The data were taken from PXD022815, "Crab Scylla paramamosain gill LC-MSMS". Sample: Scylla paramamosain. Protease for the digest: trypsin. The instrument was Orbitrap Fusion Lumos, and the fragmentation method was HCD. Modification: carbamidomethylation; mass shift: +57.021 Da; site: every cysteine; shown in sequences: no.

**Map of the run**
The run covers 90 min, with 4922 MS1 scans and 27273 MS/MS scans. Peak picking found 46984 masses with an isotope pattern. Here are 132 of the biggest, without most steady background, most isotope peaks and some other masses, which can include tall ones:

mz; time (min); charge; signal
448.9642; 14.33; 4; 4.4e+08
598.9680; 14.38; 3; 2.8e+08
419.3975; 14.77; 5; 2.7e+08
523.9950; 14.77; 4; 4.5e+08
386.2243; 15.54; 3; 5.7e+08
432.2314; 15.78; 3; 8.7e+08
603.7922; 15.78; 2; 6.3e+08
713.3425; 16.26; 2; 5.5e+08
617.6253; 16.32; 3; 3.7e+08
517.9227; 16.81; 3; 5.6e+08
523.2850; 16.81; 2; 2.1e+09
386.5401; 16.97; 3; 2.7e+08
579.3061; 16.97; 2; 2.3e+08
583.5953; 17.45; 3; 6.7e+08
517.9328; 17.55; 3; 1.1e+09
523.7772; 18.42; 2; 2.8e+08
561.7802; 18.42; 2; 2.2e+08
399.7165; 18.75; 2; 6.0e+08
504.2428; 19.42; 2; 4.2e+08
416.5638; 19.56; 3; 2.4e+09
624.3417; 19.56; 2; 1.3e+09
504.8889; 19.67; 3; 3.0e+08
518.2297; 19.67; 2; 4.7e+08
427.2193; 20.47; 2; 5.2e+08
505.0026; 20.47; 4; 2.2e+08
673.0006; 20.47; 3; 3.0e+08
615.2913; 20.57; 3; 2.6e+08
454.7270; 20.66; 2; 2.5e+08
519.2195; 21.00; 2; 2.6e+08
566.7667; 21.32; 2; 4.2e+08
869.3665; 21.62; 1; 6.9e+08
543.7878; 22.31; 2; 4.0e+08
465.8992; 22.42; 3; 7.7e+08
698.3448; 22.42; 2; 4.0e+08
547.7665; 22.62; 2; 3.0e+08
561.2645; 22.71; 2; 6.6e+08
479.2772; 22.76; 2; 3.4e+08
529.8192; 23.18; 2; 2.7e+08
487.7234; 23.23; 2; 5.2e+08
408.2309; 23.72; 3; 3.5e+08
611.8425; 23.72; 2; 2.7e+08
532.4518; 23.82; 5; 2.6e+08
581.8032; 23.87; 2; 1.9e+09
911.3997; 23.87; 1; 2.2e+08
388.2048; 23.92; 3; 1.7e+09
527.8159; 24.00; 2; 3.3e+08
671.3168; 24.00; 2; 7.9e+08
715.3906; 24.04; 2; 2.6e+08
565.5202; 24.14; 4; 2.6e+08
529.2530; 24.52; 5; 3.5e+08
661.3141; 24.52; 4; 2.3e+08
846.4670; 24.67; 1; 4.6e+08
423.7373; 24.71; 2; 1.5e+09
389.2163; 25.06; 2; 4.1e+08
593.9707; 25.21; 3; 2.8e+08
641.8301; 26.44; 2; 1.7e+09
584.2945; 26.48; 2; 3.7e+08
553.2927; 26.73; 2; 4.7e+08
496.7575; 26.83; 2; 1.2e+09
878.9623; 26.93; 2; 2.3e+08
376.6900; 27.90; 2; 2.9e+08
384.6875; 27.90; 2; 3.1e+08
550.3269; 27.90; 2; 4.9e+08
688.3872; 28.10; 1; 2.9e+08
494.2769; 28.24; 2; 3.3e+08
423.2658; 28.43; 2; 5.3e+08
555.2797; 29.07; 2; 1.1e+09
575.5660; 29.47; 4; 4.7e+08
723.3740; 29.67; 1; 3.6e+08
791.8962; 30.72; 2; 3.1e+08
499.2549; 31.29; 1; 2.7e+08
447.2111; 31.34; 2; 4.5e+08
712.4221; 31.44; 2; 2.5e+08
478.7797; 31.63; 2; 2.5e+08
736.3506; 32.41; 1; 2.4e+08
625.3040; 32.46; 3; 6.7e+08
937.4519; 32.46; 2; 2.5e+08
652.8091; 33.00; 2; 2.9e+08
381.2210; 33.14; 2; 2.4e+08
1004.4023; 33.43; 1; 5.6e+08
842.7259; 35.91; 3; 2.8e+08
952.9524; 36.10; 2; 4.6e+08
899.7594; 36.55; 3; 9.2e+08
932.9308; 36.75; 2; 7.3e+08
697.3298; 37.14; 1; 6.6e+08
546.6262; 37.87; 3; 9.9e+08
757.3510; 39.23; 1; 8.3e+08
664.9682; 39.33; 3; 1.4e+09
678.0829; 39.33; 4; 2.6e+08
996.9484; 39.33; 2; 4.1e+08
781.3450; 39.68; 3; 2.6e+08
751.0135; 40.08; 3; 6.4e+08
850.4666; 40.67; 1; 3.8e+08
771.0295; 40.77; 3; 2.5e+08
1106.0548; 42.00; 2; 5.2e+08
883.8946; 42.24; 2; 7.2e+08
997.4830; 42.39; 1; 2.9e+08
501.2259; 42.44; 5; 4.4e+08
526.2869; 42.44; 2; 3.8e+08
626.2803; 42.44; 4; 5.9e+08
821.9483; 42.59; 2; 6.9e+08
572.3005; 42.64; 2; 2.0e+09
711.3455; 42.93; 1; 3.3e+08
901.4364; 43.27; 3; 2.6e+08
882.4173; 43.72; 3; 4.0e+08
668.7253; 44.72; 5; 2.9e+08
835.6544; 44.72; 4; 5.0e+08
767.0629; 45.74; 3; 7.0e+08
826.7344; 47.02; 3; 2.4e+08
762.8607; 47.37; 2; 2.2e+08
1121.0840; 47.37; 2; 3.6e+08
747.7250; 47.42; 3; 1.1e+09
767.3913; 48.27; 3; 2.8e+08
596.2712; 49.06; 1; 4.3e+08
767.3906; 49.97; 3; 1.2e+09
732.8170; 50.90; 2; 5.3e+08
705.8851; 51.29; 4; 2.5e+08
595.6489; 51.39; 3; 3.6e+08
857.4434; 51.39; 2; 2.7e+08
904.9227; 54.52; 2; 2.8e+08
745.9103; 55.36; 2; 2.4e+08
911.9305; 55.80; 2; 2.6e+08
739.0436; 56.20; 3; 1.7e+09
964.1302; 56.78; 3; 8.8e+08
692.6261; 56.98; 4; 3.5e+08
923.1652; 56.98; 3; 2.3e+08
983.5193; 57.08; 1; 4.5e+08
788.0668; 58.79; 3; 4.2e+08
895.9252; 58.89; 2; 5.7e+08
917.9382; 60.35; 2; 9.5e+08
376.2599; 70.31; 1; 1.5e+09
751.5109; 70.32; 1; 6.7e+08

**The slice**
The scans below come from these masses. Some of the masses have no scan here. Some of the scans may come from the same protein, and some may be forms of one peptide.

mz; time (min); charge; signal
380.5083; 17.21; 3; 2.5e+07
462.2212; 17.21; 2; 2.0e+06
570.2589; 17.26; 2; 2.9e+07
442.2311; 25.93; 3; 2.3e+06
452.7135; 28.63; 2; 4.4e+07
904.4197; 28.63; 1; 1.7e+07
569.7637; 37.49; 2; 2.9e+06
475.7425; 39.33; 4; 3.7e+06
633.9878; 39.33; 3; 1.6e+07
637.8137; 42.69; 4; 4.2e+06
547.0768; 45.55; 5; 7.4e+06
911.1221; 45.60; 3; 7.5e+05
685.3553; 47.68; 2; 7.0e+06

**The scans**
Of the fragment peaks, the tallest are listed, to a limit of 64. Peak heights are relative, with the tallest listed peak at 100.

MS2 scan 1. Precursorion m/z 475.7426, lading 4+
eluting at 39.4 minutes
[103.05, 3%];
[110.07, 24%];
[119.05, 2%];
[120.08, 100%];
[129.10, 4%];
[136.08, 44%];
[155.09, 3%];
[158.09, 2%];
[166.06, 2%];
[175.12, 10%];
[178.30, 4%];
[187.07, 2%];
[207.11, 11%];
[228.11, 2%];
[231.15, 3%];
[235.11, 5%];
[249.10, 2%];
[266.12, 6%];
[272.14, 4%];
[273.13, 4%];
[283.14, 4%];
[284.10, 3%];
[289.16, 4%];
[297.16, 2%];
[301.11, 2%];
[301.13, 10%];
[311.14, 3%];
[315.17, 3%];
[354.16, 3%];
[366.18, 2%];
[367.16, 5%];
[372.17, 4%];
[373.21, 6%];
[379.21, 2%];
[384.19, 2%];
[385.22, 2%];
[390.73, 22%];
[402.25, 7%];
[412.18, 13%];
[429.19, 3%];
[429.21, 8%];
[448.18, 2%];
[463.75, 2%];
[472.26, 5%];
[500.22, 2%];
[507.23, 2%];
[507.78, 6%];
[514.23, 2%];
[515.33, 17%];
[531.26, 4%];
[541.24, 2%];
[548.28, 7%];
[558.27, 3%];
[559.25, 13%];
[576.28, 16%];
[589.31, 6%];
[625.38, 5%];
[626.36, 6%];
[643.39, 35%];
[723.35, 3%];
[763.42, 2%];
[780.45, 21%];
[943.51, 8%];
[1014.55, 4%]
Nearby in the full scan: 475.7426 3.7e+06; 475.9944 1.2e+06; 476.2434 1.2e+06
Interpreted peaks: 175.12 -> y1, 289.16 -> y2, 402.25 -> y3, 515.33 -> y4, 643.39 -> y5, 780.45 -> y6, 390.73 -> y6^2, 943.51 -> y7, 472.26 -> y7^2, 1014.55 -> y8, 507.78 -> y8^2, 589.31 -> y9^2, 315.17 -> b3, 429.21 -> b4, 576.28 -> b5, 723.35 -> b6, 158.09 -> y1-17, 272.14 -> y2-17, 385.22 -> y3-17, 626.36 -> y5-17, 763.42 -> y6-17, 463.75 -> y7-17^2, 297.16 -> b3-18, 412.18 -> b4-17, 558.27 -> b5-18, 559.25 -> b5-17, 548.28 -> a5, 187.07 -> int. GE, 207.11 -> int. YA-28, 235.11 -> int. YA, 266.12 -> int. HQ, 273.13 -> int. YH-28, 283.14 -> int. FY-28, 301.11 -> int. GEN, 301.13 -> int. YH, 311.14 -> int. FY, 372.17 -> int. AYH, 379.21 -> int. HQL, 429.19 -> int. YHQ, 448.18 -> int. GENF, 500.22 -> int. AYHQ, 110.07 -> imm H, 120.08 -> imm F, 136.08 -> imm Y
First choice: KGENFFYAYHQLLNR [very strong]
Source protein: Cryptocyanin (O3P69_003807, A0AAW0UFM7)

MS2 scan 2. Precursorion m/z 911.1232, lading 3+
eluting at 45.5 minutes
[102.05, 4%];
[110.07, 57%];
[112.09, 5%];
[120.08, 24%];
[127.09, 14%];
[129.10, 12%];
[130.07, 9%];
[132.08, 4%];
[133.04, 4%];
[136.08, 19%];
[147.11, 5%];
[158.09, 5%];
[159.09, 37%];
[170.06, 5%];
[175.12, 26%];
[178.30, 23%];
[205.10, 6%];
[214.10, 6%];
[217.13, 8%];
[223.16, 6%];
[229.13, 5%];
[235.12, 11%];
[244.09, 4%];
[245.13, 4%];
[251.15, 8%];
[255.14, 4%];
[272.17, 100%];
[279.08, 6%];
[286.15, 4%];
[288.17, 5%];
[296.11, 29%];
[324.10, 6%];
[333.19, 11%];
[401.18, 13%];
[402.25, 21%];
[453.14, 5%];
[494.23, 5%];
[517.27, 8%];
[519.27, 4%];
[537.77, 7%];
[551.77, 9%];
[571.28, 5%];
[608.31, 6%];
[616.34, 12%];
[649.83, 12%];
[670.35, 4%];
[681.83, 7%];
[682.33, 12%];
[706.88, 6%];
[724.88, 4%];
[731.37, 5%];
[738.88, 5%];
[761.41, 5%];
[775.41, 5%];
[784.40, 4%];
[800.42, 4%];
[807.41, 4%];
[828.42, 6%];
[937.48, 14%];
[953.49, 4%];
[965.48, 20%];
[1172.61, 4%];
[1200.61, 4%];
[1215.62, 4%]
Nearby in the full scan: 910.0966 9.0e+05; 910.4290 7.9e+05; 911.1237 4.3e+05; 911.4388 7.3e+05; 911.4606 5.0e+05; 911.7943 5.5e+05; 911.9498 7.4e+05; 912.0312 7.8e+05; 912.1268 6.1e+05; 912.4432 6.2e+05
Interpreted peaks: 147.11 -> y1, 333.19 -> y2, 519.27 -> y3, 286.15 -> b2, 401.18 -> b3, 571.28 -> b5, 670.35 -> b6, 828.42 -> b8, 965.48 -> b9, 551.77 -> b10^2, 1215.62 -> b11, 608.31 -> b11^2, 681.83 -> b12^2, 129.10 -> y1-18, 800.42 -> a8, 937.48 -> a9, 494.23 -> int. HLEN, 102.05 -> imm E, 110.07 -> imm H, 112.09 -> imm R-17, 120.08 -> imm F, 159.09 -> imm W
First choice: REDIGVGTHHLM(ox)IHLENPFWWK [very strong]
Source protein: Cryptocyanin (O3P69_003807, A0AAW0UFM7)

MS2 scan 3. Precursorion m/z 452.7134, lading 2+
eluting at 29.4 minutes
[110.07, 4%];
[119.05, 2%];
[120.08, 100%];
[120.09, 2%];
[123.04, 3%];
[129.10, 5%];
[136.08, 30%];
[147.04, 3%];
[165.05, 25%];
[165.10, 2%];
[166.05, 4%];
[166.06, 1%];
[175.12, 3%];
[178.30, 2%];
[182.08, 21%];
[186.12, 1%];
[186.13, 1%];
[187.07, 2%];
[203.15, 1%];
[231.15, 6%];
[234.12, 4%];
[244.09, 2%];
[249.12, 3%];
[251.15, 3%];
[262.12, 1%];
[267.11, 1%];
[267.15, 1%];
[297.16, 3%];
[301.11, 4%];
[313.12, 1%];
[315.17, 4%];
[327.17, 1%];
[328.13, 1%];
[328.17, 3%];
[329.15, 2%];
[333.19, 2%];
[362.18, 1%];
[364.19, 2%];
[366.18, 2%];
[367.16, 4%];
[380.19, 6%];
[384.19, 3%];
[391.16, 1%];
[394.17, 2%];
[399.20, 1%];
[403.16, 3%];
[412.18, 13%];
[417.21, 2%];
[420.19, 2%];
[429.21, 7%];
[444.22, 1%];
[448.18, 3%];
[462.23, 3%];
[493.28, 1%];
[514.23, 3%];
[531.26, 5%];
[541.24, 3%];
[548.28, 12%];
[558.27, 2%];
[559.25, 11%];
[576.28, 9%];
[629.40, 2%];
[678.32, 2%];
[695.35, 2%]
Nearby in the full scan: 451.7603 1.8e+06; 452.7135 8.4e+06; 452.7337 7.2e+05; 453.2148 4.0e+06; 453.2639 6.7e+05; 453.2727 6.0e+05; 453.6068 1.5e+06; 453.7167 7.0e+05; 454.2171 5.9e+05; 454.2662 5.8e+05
Against scan 1, this peptide measures about 995.53 Da lighter. Recurring here: scan 1's b3, b4 and b5.
Interpreted peaks: 182.08 -> y1, 329.15 -> y2, 186.12 -> b2, 315.17 -> b3, 429.21 -> b4, 576.28 -> b5, 297.16 -> b3-18, 412.18 -> b4-17, 558.27 -> b5-18, 559.25 -> b5-17, 548.28 -> a5, 187.07 -> int. GE, 234.12 -> int. NF-28, 244.09 -> int. EN, 262.12 -> int. NF, 301.11 -> int. GEN, 391.16 -> int. ENF, 448.18 -> int. GENF, 120.08 -> imm F, 136.08 -> imm Y
First choice: KGENFFY [strong]
Source protein: Cryptocyanin (O3P69_003807, A0AAW0UFM7)

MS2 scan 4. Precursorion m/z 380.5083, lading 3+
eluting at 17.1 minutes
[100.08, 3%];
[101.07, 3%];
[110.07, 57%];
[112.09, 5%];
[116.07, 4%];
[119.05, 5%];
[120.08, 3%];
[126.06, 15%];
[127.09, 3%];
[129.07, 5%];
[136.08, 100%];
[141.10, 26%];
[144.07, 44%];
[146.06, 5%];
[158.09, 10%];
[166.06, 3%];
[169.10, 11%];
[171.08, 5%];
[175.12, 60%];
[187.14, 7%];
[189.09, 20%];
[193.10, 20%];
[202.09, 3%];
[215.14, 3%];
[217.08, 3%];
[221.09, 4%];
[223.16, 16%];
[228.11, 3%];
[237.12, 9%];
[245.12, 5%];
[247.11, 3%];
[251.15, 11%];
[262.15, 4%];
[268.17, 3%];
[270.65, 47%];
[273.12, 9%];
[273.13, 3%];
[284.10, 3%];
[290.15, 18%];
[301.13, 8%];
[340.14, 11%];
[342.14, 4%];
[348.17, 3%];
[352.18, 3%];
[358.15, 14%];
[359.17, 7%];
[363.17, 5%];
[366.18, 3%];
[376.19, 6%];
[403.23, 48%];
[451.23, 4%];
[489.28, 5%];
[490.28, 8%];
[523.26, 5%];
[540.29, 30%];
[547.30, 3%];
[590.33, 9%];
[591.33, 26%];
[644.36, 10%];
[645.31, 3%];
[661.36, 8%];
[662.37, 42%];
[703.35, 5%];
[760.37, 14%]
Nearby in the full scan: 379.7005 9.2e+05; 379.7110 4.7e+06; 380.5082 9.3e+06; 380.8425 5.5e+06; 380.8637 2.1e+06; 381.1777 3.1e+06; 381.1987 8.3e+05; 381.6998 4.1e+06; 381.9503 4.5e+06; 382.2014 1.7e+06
Interpreted peaks: 175.12 -> y1, 290.15 -> y2, 403.23 -> y3, 540.29 -> y4, 270.65 -> y4^2, 703.35 -> y5, 352.18 -> y5^2, 760.37 -> y6, 217.08 -> b2, 158.09 -> y1-17, 273.12 -> y2-17, 523.26 -> y4-17, 189.09 -> a2, 193.10 -> int. YG-28, 221.09 -> int. YG, 223.16 -> int. HI-28, 251.15 -> int. HI, 273.13 -> int. YH-28, 301.13 -> int. YH, 358.15 -> int. GYH, 366.18 -> int. HID, 110.07 -> imm H, 112.09 -> imm R-17, 136.08 -> imm Y
First choice: DTYGYHIDR [very strong]
Source protein: Cryptocyanin (O3P69_003807, A0AAW0UFM7)

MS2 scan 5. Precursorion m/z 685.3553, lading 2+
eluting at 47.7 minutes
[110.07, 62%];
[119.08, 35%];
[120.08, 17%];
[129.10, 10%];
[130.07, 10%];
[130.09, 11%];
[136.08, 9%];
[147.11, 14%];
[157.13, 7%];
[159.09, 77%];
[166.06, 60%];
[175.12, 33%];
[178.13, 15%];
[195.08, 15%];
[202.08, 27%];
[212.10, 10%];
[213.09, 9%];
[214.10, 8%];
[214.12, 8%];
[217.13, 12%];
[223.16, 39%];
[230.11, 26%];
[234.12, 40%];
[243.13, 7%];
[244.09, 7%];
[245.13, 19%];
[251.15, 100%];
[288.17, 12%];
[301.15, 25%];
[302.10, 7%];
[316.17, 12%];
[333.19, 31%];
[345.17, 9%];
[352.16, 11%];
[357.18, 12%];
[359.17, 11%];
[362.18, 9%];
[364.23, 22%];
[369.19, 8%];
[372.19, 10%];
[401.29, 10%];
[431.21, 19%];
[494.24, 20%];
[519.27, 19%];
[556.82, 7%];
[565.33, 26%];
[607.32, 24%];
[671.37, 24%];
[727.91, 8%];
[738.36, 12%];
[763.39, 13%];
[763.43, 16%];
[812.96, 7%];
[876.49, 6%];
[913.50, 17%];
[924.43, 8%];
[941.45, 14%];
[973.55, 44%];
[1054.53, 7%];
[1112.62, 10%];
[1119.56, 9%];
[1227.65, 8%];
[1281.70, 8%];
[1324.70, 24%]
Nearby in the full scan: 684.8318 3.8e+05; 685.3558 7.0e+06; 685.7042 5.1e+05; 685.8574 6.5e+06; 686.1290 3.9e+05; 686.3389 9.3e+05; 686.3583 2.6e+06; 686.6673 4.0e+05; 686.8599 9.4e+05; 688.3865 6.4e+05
Relative to scan 2, the neutral mass is about 1361.65 Da lighter. Shared peaks include that scan's y1, y2 and y3.
Interpreted peaks: 147.11 -> y1, 333.19 -> y2, 519.27 -> y3, 763.39 -> y5, 1119.56 -> y8, 251.15 -> b2, 364.23 -> b3, 607.32 -> b5, 129.10 -> y1-18, 130.09 -> y1-17, 316.17 -> y2-17, 223.16 -> a2, 357.18 -> int. LEN, 359.17 -> int. NPF, 431.21 -> int. PFW, 494.24 -> int. HLEN, 110.07 -> imm H, 120.08 -> imm F, 159.09 -> imm W
First choice: IHLENPFWWK [very strong]
Source protein: Cryptocyanin (O3P69_003807, A0AAW0UFM7)

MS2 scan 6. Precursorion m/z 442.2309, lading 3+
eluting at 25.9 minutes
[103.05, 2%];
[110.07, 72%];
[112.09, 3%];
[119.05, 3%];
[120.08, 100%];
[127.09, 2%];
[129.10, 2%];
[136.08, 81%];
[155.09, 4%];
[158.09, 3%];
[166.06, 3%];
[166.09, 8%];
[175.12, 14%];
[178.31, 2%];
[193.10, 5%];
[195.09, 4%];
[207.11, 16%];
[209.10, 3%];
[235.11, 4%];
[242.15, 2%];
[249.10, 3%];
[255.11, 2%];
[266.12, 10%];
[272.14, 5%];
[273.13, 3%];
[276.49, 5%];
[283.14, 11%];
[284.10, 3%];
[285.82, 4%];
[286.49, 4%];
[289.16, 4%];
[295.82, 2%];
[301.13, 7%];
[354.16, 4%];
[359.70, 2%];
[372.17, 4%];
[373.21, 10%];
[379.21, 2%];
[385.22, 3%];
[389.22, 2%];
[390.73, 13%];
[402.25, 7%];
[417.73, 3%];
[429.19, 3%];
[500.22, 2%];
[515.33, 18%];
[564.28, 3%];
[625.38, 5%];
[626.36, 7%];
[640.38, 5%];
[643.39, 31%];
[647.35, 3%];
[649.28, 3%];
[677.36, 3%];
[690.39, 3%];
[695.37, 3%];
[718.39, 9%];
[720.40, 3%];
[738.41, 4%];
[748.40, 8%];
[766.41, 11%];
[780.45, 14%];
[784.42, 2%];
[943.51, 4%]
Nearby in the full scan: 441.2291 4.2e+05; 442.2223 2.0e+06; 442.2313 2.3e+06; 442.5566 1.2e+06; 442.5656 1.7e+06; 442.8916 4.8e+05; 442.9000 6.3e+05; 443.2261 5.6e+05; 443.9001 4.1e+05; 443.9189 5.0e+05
Compared with scan 1, this peptide measures about 575.27 Da lighter. The peaks in common include scan 1's y1, y2, y3, y4, y5, y6, y6^2 and y7.
Interpreted peaks: 175.12 -> y1, 289.16 -> y2, 402.25 -> y3, 515.33 -> y4, 643.39 -> y5, 780.45 -> y6, 390.73 -> y6^2, 943.51 -> y7, 158.09 -> y1-17, 272.14 -> y2-17, 385.22 -> y3-17, 626.36 -> y5-17, 283.14 -> a2, 207.11 -> int. YA-28, 235.11 -> int. YA, 242.15 -> int. QL, 266.12 -> int. HQ, 273.13 -> int. YH-28, 301.13 -> int. YH, 372.17 -> int. AYH, 379.21 -> int. HQL, 429.19 -> int. YHQ, 500.22 -> int. AYHQ, 110.07 -> imm H, 112.09 -> imm R-17, 120.08 -> imm F, 136.08 -> imm Y
First choice: FYAYHQLLNR [very strong]
Source protein: Cryptocyanin (O3P69_003807, A0AAW0UFM7)

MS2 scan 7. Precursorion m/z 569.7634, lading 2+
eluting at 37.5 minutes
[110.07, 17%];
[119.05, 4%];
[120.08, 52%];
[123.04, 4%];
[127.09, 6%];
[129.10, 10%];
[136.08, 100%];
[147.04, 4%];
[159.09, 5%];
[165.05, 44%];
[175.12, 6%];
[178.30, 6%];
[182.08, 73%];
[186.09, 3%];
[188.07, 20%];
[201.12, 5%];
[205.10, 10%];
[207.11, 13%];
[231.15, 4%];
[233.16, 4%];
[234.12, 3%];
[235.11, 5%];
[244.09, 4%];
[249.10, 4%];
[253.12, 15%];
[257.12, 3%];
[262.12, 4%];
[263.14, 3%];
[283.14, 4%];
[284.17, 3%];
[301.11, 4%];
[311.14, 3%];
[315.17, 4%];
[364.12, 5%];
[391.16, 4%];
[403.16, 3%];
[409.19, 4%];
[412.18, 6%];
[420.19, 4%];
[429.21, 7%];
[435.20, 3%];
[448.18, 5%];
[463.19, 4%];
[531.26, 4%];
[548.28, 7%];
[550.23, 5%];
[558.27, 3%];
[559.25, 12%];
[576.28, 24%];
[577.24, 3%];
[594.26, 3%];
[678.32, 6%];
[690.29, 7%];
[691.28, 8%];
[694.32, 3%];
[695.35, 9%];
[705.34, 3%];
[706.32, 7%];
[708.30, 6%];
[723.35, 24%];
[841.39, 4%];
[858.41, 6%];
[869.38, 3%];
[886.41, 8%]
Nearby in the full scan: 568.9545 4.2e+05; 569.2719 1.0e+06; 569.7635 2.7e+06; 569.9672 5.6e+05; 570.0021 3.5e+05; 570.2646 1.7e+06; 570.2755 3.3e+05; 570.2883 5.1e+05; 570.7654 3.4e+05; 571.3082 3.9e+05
Compared with scan 3, the neutral mass is about 234.10 Da heavier. The peaks in common include that scan's b3, b4, b5 and y1.
Interpreted peaks: 182.08 -> y1, 253.12 -> y2, 315.17 -> b3, 429.21 -> b4, 576.28 -> b5, 723.35 -> b6, 886.41 -> b7, 235.11 -> y2-18, 412.18 -> b4-17, 558.27 -> b5-18, 559.25 -> b5-17, 705.34 -> b6-18, 706.32 -> b6-17, 869.38 -> b7-17, 435.20 -> b7-17^2, 548.28 -> a5, 695.35 -> a6, 858.41 -> a7, 234.12 -> int. NF-28, 244.09 -> int. EN, 262.12 -> int. NF, 283.14 -> int. FY-28, 301.11 -> int. GEN, 311.14 -> int. FY, 391.16 -> int. ENF, 409.19 -> int. NFF, 448.18 -> int. GENF, 120.08 -> imm F, 136.08 -> imm Y
First choice: KGENFFYAY [very strong]
Source protein: Cryptocyanin (O3P69_003807, A0AAW0UFM7)

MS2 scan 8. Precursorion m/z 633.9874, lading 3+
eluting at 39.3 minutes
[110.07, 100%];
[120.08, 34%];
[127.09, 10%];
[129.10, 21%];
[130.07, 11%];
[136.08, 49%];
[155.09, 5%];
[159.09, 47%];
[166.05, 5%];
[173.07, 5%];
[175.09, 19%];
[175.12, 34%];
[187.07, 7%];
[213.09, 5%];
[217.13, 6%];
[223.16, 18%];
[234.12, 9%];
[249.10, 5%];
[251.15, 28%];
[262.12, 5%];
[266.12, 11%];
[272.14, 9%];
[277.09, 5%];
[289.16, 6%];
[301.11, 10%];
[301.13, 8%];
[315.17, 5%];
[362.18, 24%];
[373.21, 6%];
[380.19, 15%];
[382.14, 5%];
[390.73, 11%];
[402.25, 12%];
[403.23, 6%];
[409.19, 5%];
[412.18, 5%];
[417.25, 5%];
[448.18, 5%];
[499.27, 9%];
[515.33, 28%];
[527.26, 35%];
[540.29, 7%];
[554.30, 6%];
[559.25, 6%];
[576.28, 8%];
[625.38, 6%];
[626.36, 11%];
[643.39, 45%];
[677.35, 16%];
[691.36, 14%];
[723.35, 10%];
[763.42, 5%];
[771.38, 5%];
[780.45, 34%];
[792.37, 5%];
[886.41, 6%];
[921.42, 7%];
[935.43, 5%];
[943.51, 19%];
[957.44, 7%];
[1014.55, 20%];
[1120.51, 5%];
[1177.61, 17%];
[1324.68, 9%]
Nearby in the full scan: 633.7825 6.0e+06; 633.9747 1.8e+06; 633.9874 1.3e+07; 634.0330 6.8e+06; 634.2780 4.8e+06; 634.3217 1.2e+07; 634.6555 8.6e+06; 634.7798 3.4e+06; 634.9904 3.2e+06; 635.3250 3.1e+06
Same neutral mass as scan 1, at another charge and at about the same time. The peaks in common include that scan's y2, y3, y4, y5, y6, y6^2, y7 and y8.
Interpreted peaks: 175.12 -> y1, 289.16 -> y2, 402.25 -> y3, 515.33 -> y4, 643.39 -> y5, 780.45 -> y6, 390.73 -> y6^2, 943.51 -> y7, 1014.55 -> y8, 1177.61 -> y9, 1324.68 -> y10, 315.17 -> b3, 576.28 -> b5, 723.35 -> b6, 886.41 -> b7, 957.44 -> b8, 1120.51 -> b9, 272.14 -> y2-17, 626.36 -> y5-17, 763.42 -> y6-17, 499.27 -> y8-17^2, 412.18 -> b4-17, 559.25 -> b5-17, 187.07 -> int. GE, 234.12 -> int. NF-28, 262.12 -> int. NF, 266.12 -> int. HQ, 301.11 -> int. GEN, 301.13 -> int. YH, 409.19 -> int. NFF, 448.18 -> int. GENF, 110.07 -> imm H, 120.08 -> imm F, 136.08 -> imm Y
First choice: KGENFFYAYHQLLNR [very strong]
Source protein: Cryptocyanin (O3P69_003807, A0AAW0UFM7)

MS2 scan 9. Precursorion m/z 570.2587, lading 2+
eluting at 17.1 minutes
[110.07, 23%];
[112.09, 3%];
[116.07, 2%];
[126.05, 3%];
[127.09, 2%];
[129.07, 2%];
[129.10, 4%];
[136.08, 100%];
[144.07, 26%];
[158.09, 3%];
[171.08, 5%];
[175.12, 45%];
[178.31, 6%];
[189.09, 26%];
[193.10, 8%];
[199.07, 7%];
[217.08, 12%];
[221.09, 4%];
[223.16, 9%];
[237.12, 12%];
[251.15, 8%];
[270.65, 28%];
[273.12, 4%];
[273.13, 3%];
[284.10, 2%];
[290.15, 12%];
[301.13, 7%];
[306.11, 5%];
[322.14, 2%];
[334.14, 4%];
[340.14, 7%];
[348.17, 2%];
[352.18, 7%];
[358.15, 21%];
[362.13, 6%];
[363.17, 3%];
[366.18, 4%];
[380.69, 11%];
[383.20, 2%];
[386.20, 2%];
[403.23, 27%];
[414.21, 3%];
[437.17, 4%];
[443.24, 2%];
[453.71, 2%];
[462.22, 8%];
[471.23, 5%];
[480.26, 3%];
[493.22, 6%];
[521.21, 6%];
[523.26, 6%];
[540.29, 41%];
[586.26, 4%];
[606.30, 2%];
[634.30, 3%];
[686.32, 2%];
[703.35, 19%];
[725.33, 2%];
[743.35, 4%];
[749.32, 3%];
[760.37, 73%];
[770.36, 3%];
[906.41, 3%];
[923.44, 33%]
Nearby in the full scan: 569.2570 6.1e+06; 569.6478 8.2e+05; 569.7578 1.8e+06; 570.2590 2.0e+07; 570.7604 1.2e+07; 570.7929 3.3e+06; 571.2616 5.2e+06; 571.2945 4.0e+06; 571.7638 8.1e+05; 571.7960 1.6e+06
The same neutral mass as scan 4, at another charge and at about the same time. Shared peaks include scan 4's y1, y2, y3, y4, y4^2, y5, y5^2 and y6.
Interpreted peaks: 175.12 -> y1, 290.15 -> y2, 403.23 -> y3, 540.29 -> y4, 270.65 -> y4^2, 703.35 -> y5, 352.18 -> y5^2, 760.37 -> y6, 380.69 -> y6^2, 923.44 -> y7, 462.22 -> y7^2, 217.08 -> b2, 437.17 -> b4, 158.09 -> y1-17, 273.12 -> y2-17, 386.20 -> y3-17, 523.26 -> y4-17, 686.32 -> y5-17, 743.35 -> y6-17, 906.41 -> y7-17, 453.71 -> y7-17^2, 199.07 -> b2-18, 362.13 -> b3-18, 189.09 -> a2, 193.10 -> int. YG-28, 221.09 -> int. YG, 223.16 -> int. HI-28, 251.15 -> int. HI, 273.13 -> int. YH-28, 301.13 -> int. YH, 322.14 -> int. TYG, 358.15 -> int. GYH, 366.18 -> int. HID, 414.21 -> int. YHI, 471.23 -> int. GYHI, 521.21 -> int. YGYH, 110.07 -> imm H, 112.09 -> imm R-17, 136.08 -> imm Y
First choice: DTYGYHIDR [very strong]
Source protein: Cryptocyanin (O3P69_003807, A0AAW0UFM7)

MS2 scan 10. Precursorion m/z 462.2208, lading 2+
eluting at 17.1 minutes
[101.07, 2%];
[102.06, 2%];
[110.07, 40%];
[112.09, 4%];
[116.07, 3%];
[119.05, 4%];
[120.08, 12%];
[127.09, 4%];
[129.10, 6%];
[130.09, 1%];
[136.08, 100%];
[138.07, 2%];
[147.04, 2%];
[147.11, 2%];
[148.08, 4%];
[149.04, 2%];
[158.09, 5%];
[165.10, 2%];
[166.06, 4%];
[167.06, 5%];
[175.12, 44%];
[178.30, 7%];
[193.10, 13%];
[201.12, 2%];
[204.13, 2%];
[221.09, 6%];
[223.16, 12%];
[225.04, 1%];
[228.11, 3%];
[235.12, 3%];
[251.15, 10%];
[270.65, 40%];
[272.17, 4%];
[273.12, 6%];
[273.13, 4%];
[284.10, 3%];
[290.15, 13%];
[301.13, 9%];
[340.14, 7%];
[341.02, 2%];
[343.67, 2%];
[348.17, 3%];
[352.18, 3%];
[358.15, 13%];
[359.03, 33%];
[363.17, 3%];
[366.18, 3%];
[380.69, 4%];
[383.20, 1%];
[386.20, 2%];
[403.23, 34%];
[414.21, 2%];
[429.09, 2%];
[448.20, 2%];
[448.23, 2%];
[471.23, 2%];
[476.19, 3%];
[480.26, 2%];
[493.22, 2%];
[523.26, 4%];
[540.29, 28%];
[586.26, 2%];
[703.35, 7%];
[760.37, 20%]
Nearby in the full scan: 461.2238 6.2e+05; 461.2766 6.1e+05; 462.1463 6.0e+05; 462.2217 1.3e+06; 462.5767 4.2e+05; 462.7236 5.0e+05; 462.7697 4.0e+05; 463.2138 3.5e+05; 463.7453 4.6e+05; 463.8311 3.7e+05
Relative to scan 9, this peptide measures about 216.08 Da lighter. Recurring here: that scan's y2, y3, y4, y4^2, y5, y5^2, y6 and y6^2. Shifted by that mass: scan 9's b4 to 221.09 (b2 here).
Interpreted peaks: 175.12 -> y1, 290.15 -> y2, 403.23 -> y3, 540.29 -> y4, 270.65 -> y4^2, 703.35 -> y5, 352.18 -> y5^2, 760.37 -> y6, 380.69 -> y6^2, 221.09 -> b2, 158.09 -> y1-17, 273.12 -> y2-17, 386.20 -> y3-17, 523.26 -> y4-17, 343.67 -> y5-17^2, 193.10 -> a2, 223.16 -> int. HI-28, 251.15 -> int. HI, 273.13 -> int. YH-28, 301.13 -> int. YH, 358.15 -> int. GYH, 366.18 -> int. HID, 414.21 -> int. YHI, 471.23 -> int. GYHI, 110.07 -> imm H, 112.09 -> imm R-17, 136.08 -> imm Y
First choice: YGYHIDR [very strong]
Source protein: Cryptocyanin (O3P69_003807, A0AAW0UFM7)

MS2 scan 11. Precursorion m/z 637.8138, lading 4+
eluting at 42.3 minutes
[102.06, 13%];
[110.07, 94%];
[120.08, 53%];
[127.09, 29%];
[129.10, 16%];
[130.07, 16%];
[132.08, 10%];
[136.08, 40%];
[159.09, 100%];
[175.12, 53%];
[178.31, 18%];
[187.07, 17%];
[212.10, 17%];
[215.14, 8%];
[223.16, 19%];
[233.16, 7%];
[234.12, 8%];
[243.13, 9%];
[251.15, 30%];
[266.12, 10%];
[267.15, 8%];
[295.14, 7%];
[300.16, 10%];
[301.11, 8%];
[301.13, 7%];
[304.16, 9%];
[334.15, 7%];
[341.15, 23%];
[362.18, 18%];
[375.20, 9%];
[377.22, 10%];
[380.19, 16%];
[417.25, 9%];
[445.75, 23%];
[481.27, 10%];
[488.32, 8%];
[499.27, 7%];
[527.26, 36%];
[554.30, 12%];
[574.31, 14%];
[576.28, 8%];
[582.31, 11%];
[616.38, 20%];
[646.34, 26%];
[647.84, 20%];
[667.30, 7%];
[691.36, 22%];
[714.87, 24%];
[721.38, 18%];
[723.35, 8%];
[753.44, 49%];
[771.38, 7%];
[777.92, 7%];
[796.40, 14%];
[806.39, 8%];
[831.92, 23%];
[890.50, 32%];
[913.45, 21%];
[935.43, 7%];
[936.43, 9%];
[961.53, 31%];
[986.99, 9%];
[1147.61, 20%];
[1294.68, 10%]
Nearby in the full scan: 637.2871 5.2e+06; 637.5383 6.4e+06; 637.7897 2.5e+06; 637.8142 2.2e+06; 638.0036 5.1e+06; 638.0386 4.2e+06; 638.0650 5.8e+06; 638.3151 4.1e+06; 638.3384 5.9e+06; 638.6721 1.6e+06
Against scan 1, the neutral mass is about 648.28 Da heavier. The peaks in common include scan 1's b5, b6 and y1. Moved by the same mass, divided by the ion's charge: that scan's y6^2 to 714.87 (y11^2 here), y7^2 to 796.40 (y12^2 here), y8^2 to 831.92 (y13^2 here), y9^2 to 913.45 (y14^2 here).
Interpreted peaks: 175.12 -> y1, 304.16 -> y2, 375.20 -> y3, 667.30 -> y5, 334.15 -> y5^2, 582.31 -> y9^2, 646.34 -> y10^2, 714.87 -> y11^2, 796.40 -> y12^2, 831.92 -> y13^2, 913.45 -> y14^2, 986.99 -> y15^2, 576.28 -> b5, 723.35 -> b6, 301.11 -> int. GEN, 102.06 -> imm E, 110.07 -> imm H, 120.08 -> imm F, 136.08 -> imm Y
First choice: KGENFFYAYHQLLNRYEAER [very strong]
Source protein: Cryptocyanin (O3P69_003807, A0AAW0UFM7)

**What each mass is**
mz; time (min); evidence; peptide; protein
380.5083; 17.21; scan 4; DTYGYHIDR; Cryptocyanin (A0AAW0UFM7)
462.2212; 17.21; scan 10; YGYHIDR; Cryptocyanin (A0AAW0UFM7)
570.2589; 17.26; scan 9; DTYGYHIDR; Cryptocyanin (A0AAW0UFM7)
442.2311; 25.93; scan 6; FYAYHQLLNR; Cryptocyanin (A0AAW0UFM7)
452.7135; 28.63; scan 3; KGENFFY; Cryptocyanin (A0AAW0UFM7)
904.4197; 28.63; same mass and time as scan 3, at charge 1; KGENFFY; Cryptocyanin (A0AAW0UFM7)
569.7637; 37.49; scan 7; KGENFFYAY; Cryptocyanin (A0AAW0UFM7)
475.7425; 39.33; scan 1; KGENFFYAYHQLLNR; Cryptocyanin (A0AAW0UFM7)
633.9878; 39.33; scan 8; KGENFFYAYHQLLNR; Cryptocyanin (A0AAW0UFM7)
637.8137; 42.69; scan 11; KGENFFYAYHQLLNRYEAER; Cryptocyanin (A0AAW0UFM7)
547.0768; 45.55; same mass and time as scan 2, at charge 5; REDIGVGTHHLM(ox)IHLENPFWWK; Cryptocyanin (A0AAW0UFM7)
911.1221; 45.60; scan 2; REDIGVGTHHLM(ox)IHLENPFWWK; Cryptocyanin (A0AAW0UFM7)
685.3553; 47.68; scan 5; IHLENPFWWK; Cryptocyanin (A0AAW0UFM7)

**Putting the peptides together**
- Scans 1, 2, 3, 4, 5, 6, 7, 8, 9, 10 and 11: 9 peptides of Cryptocyanin (O3P69_003807, A0AAW0UFM7). These scans cover residues 226-276 of its 694 residues.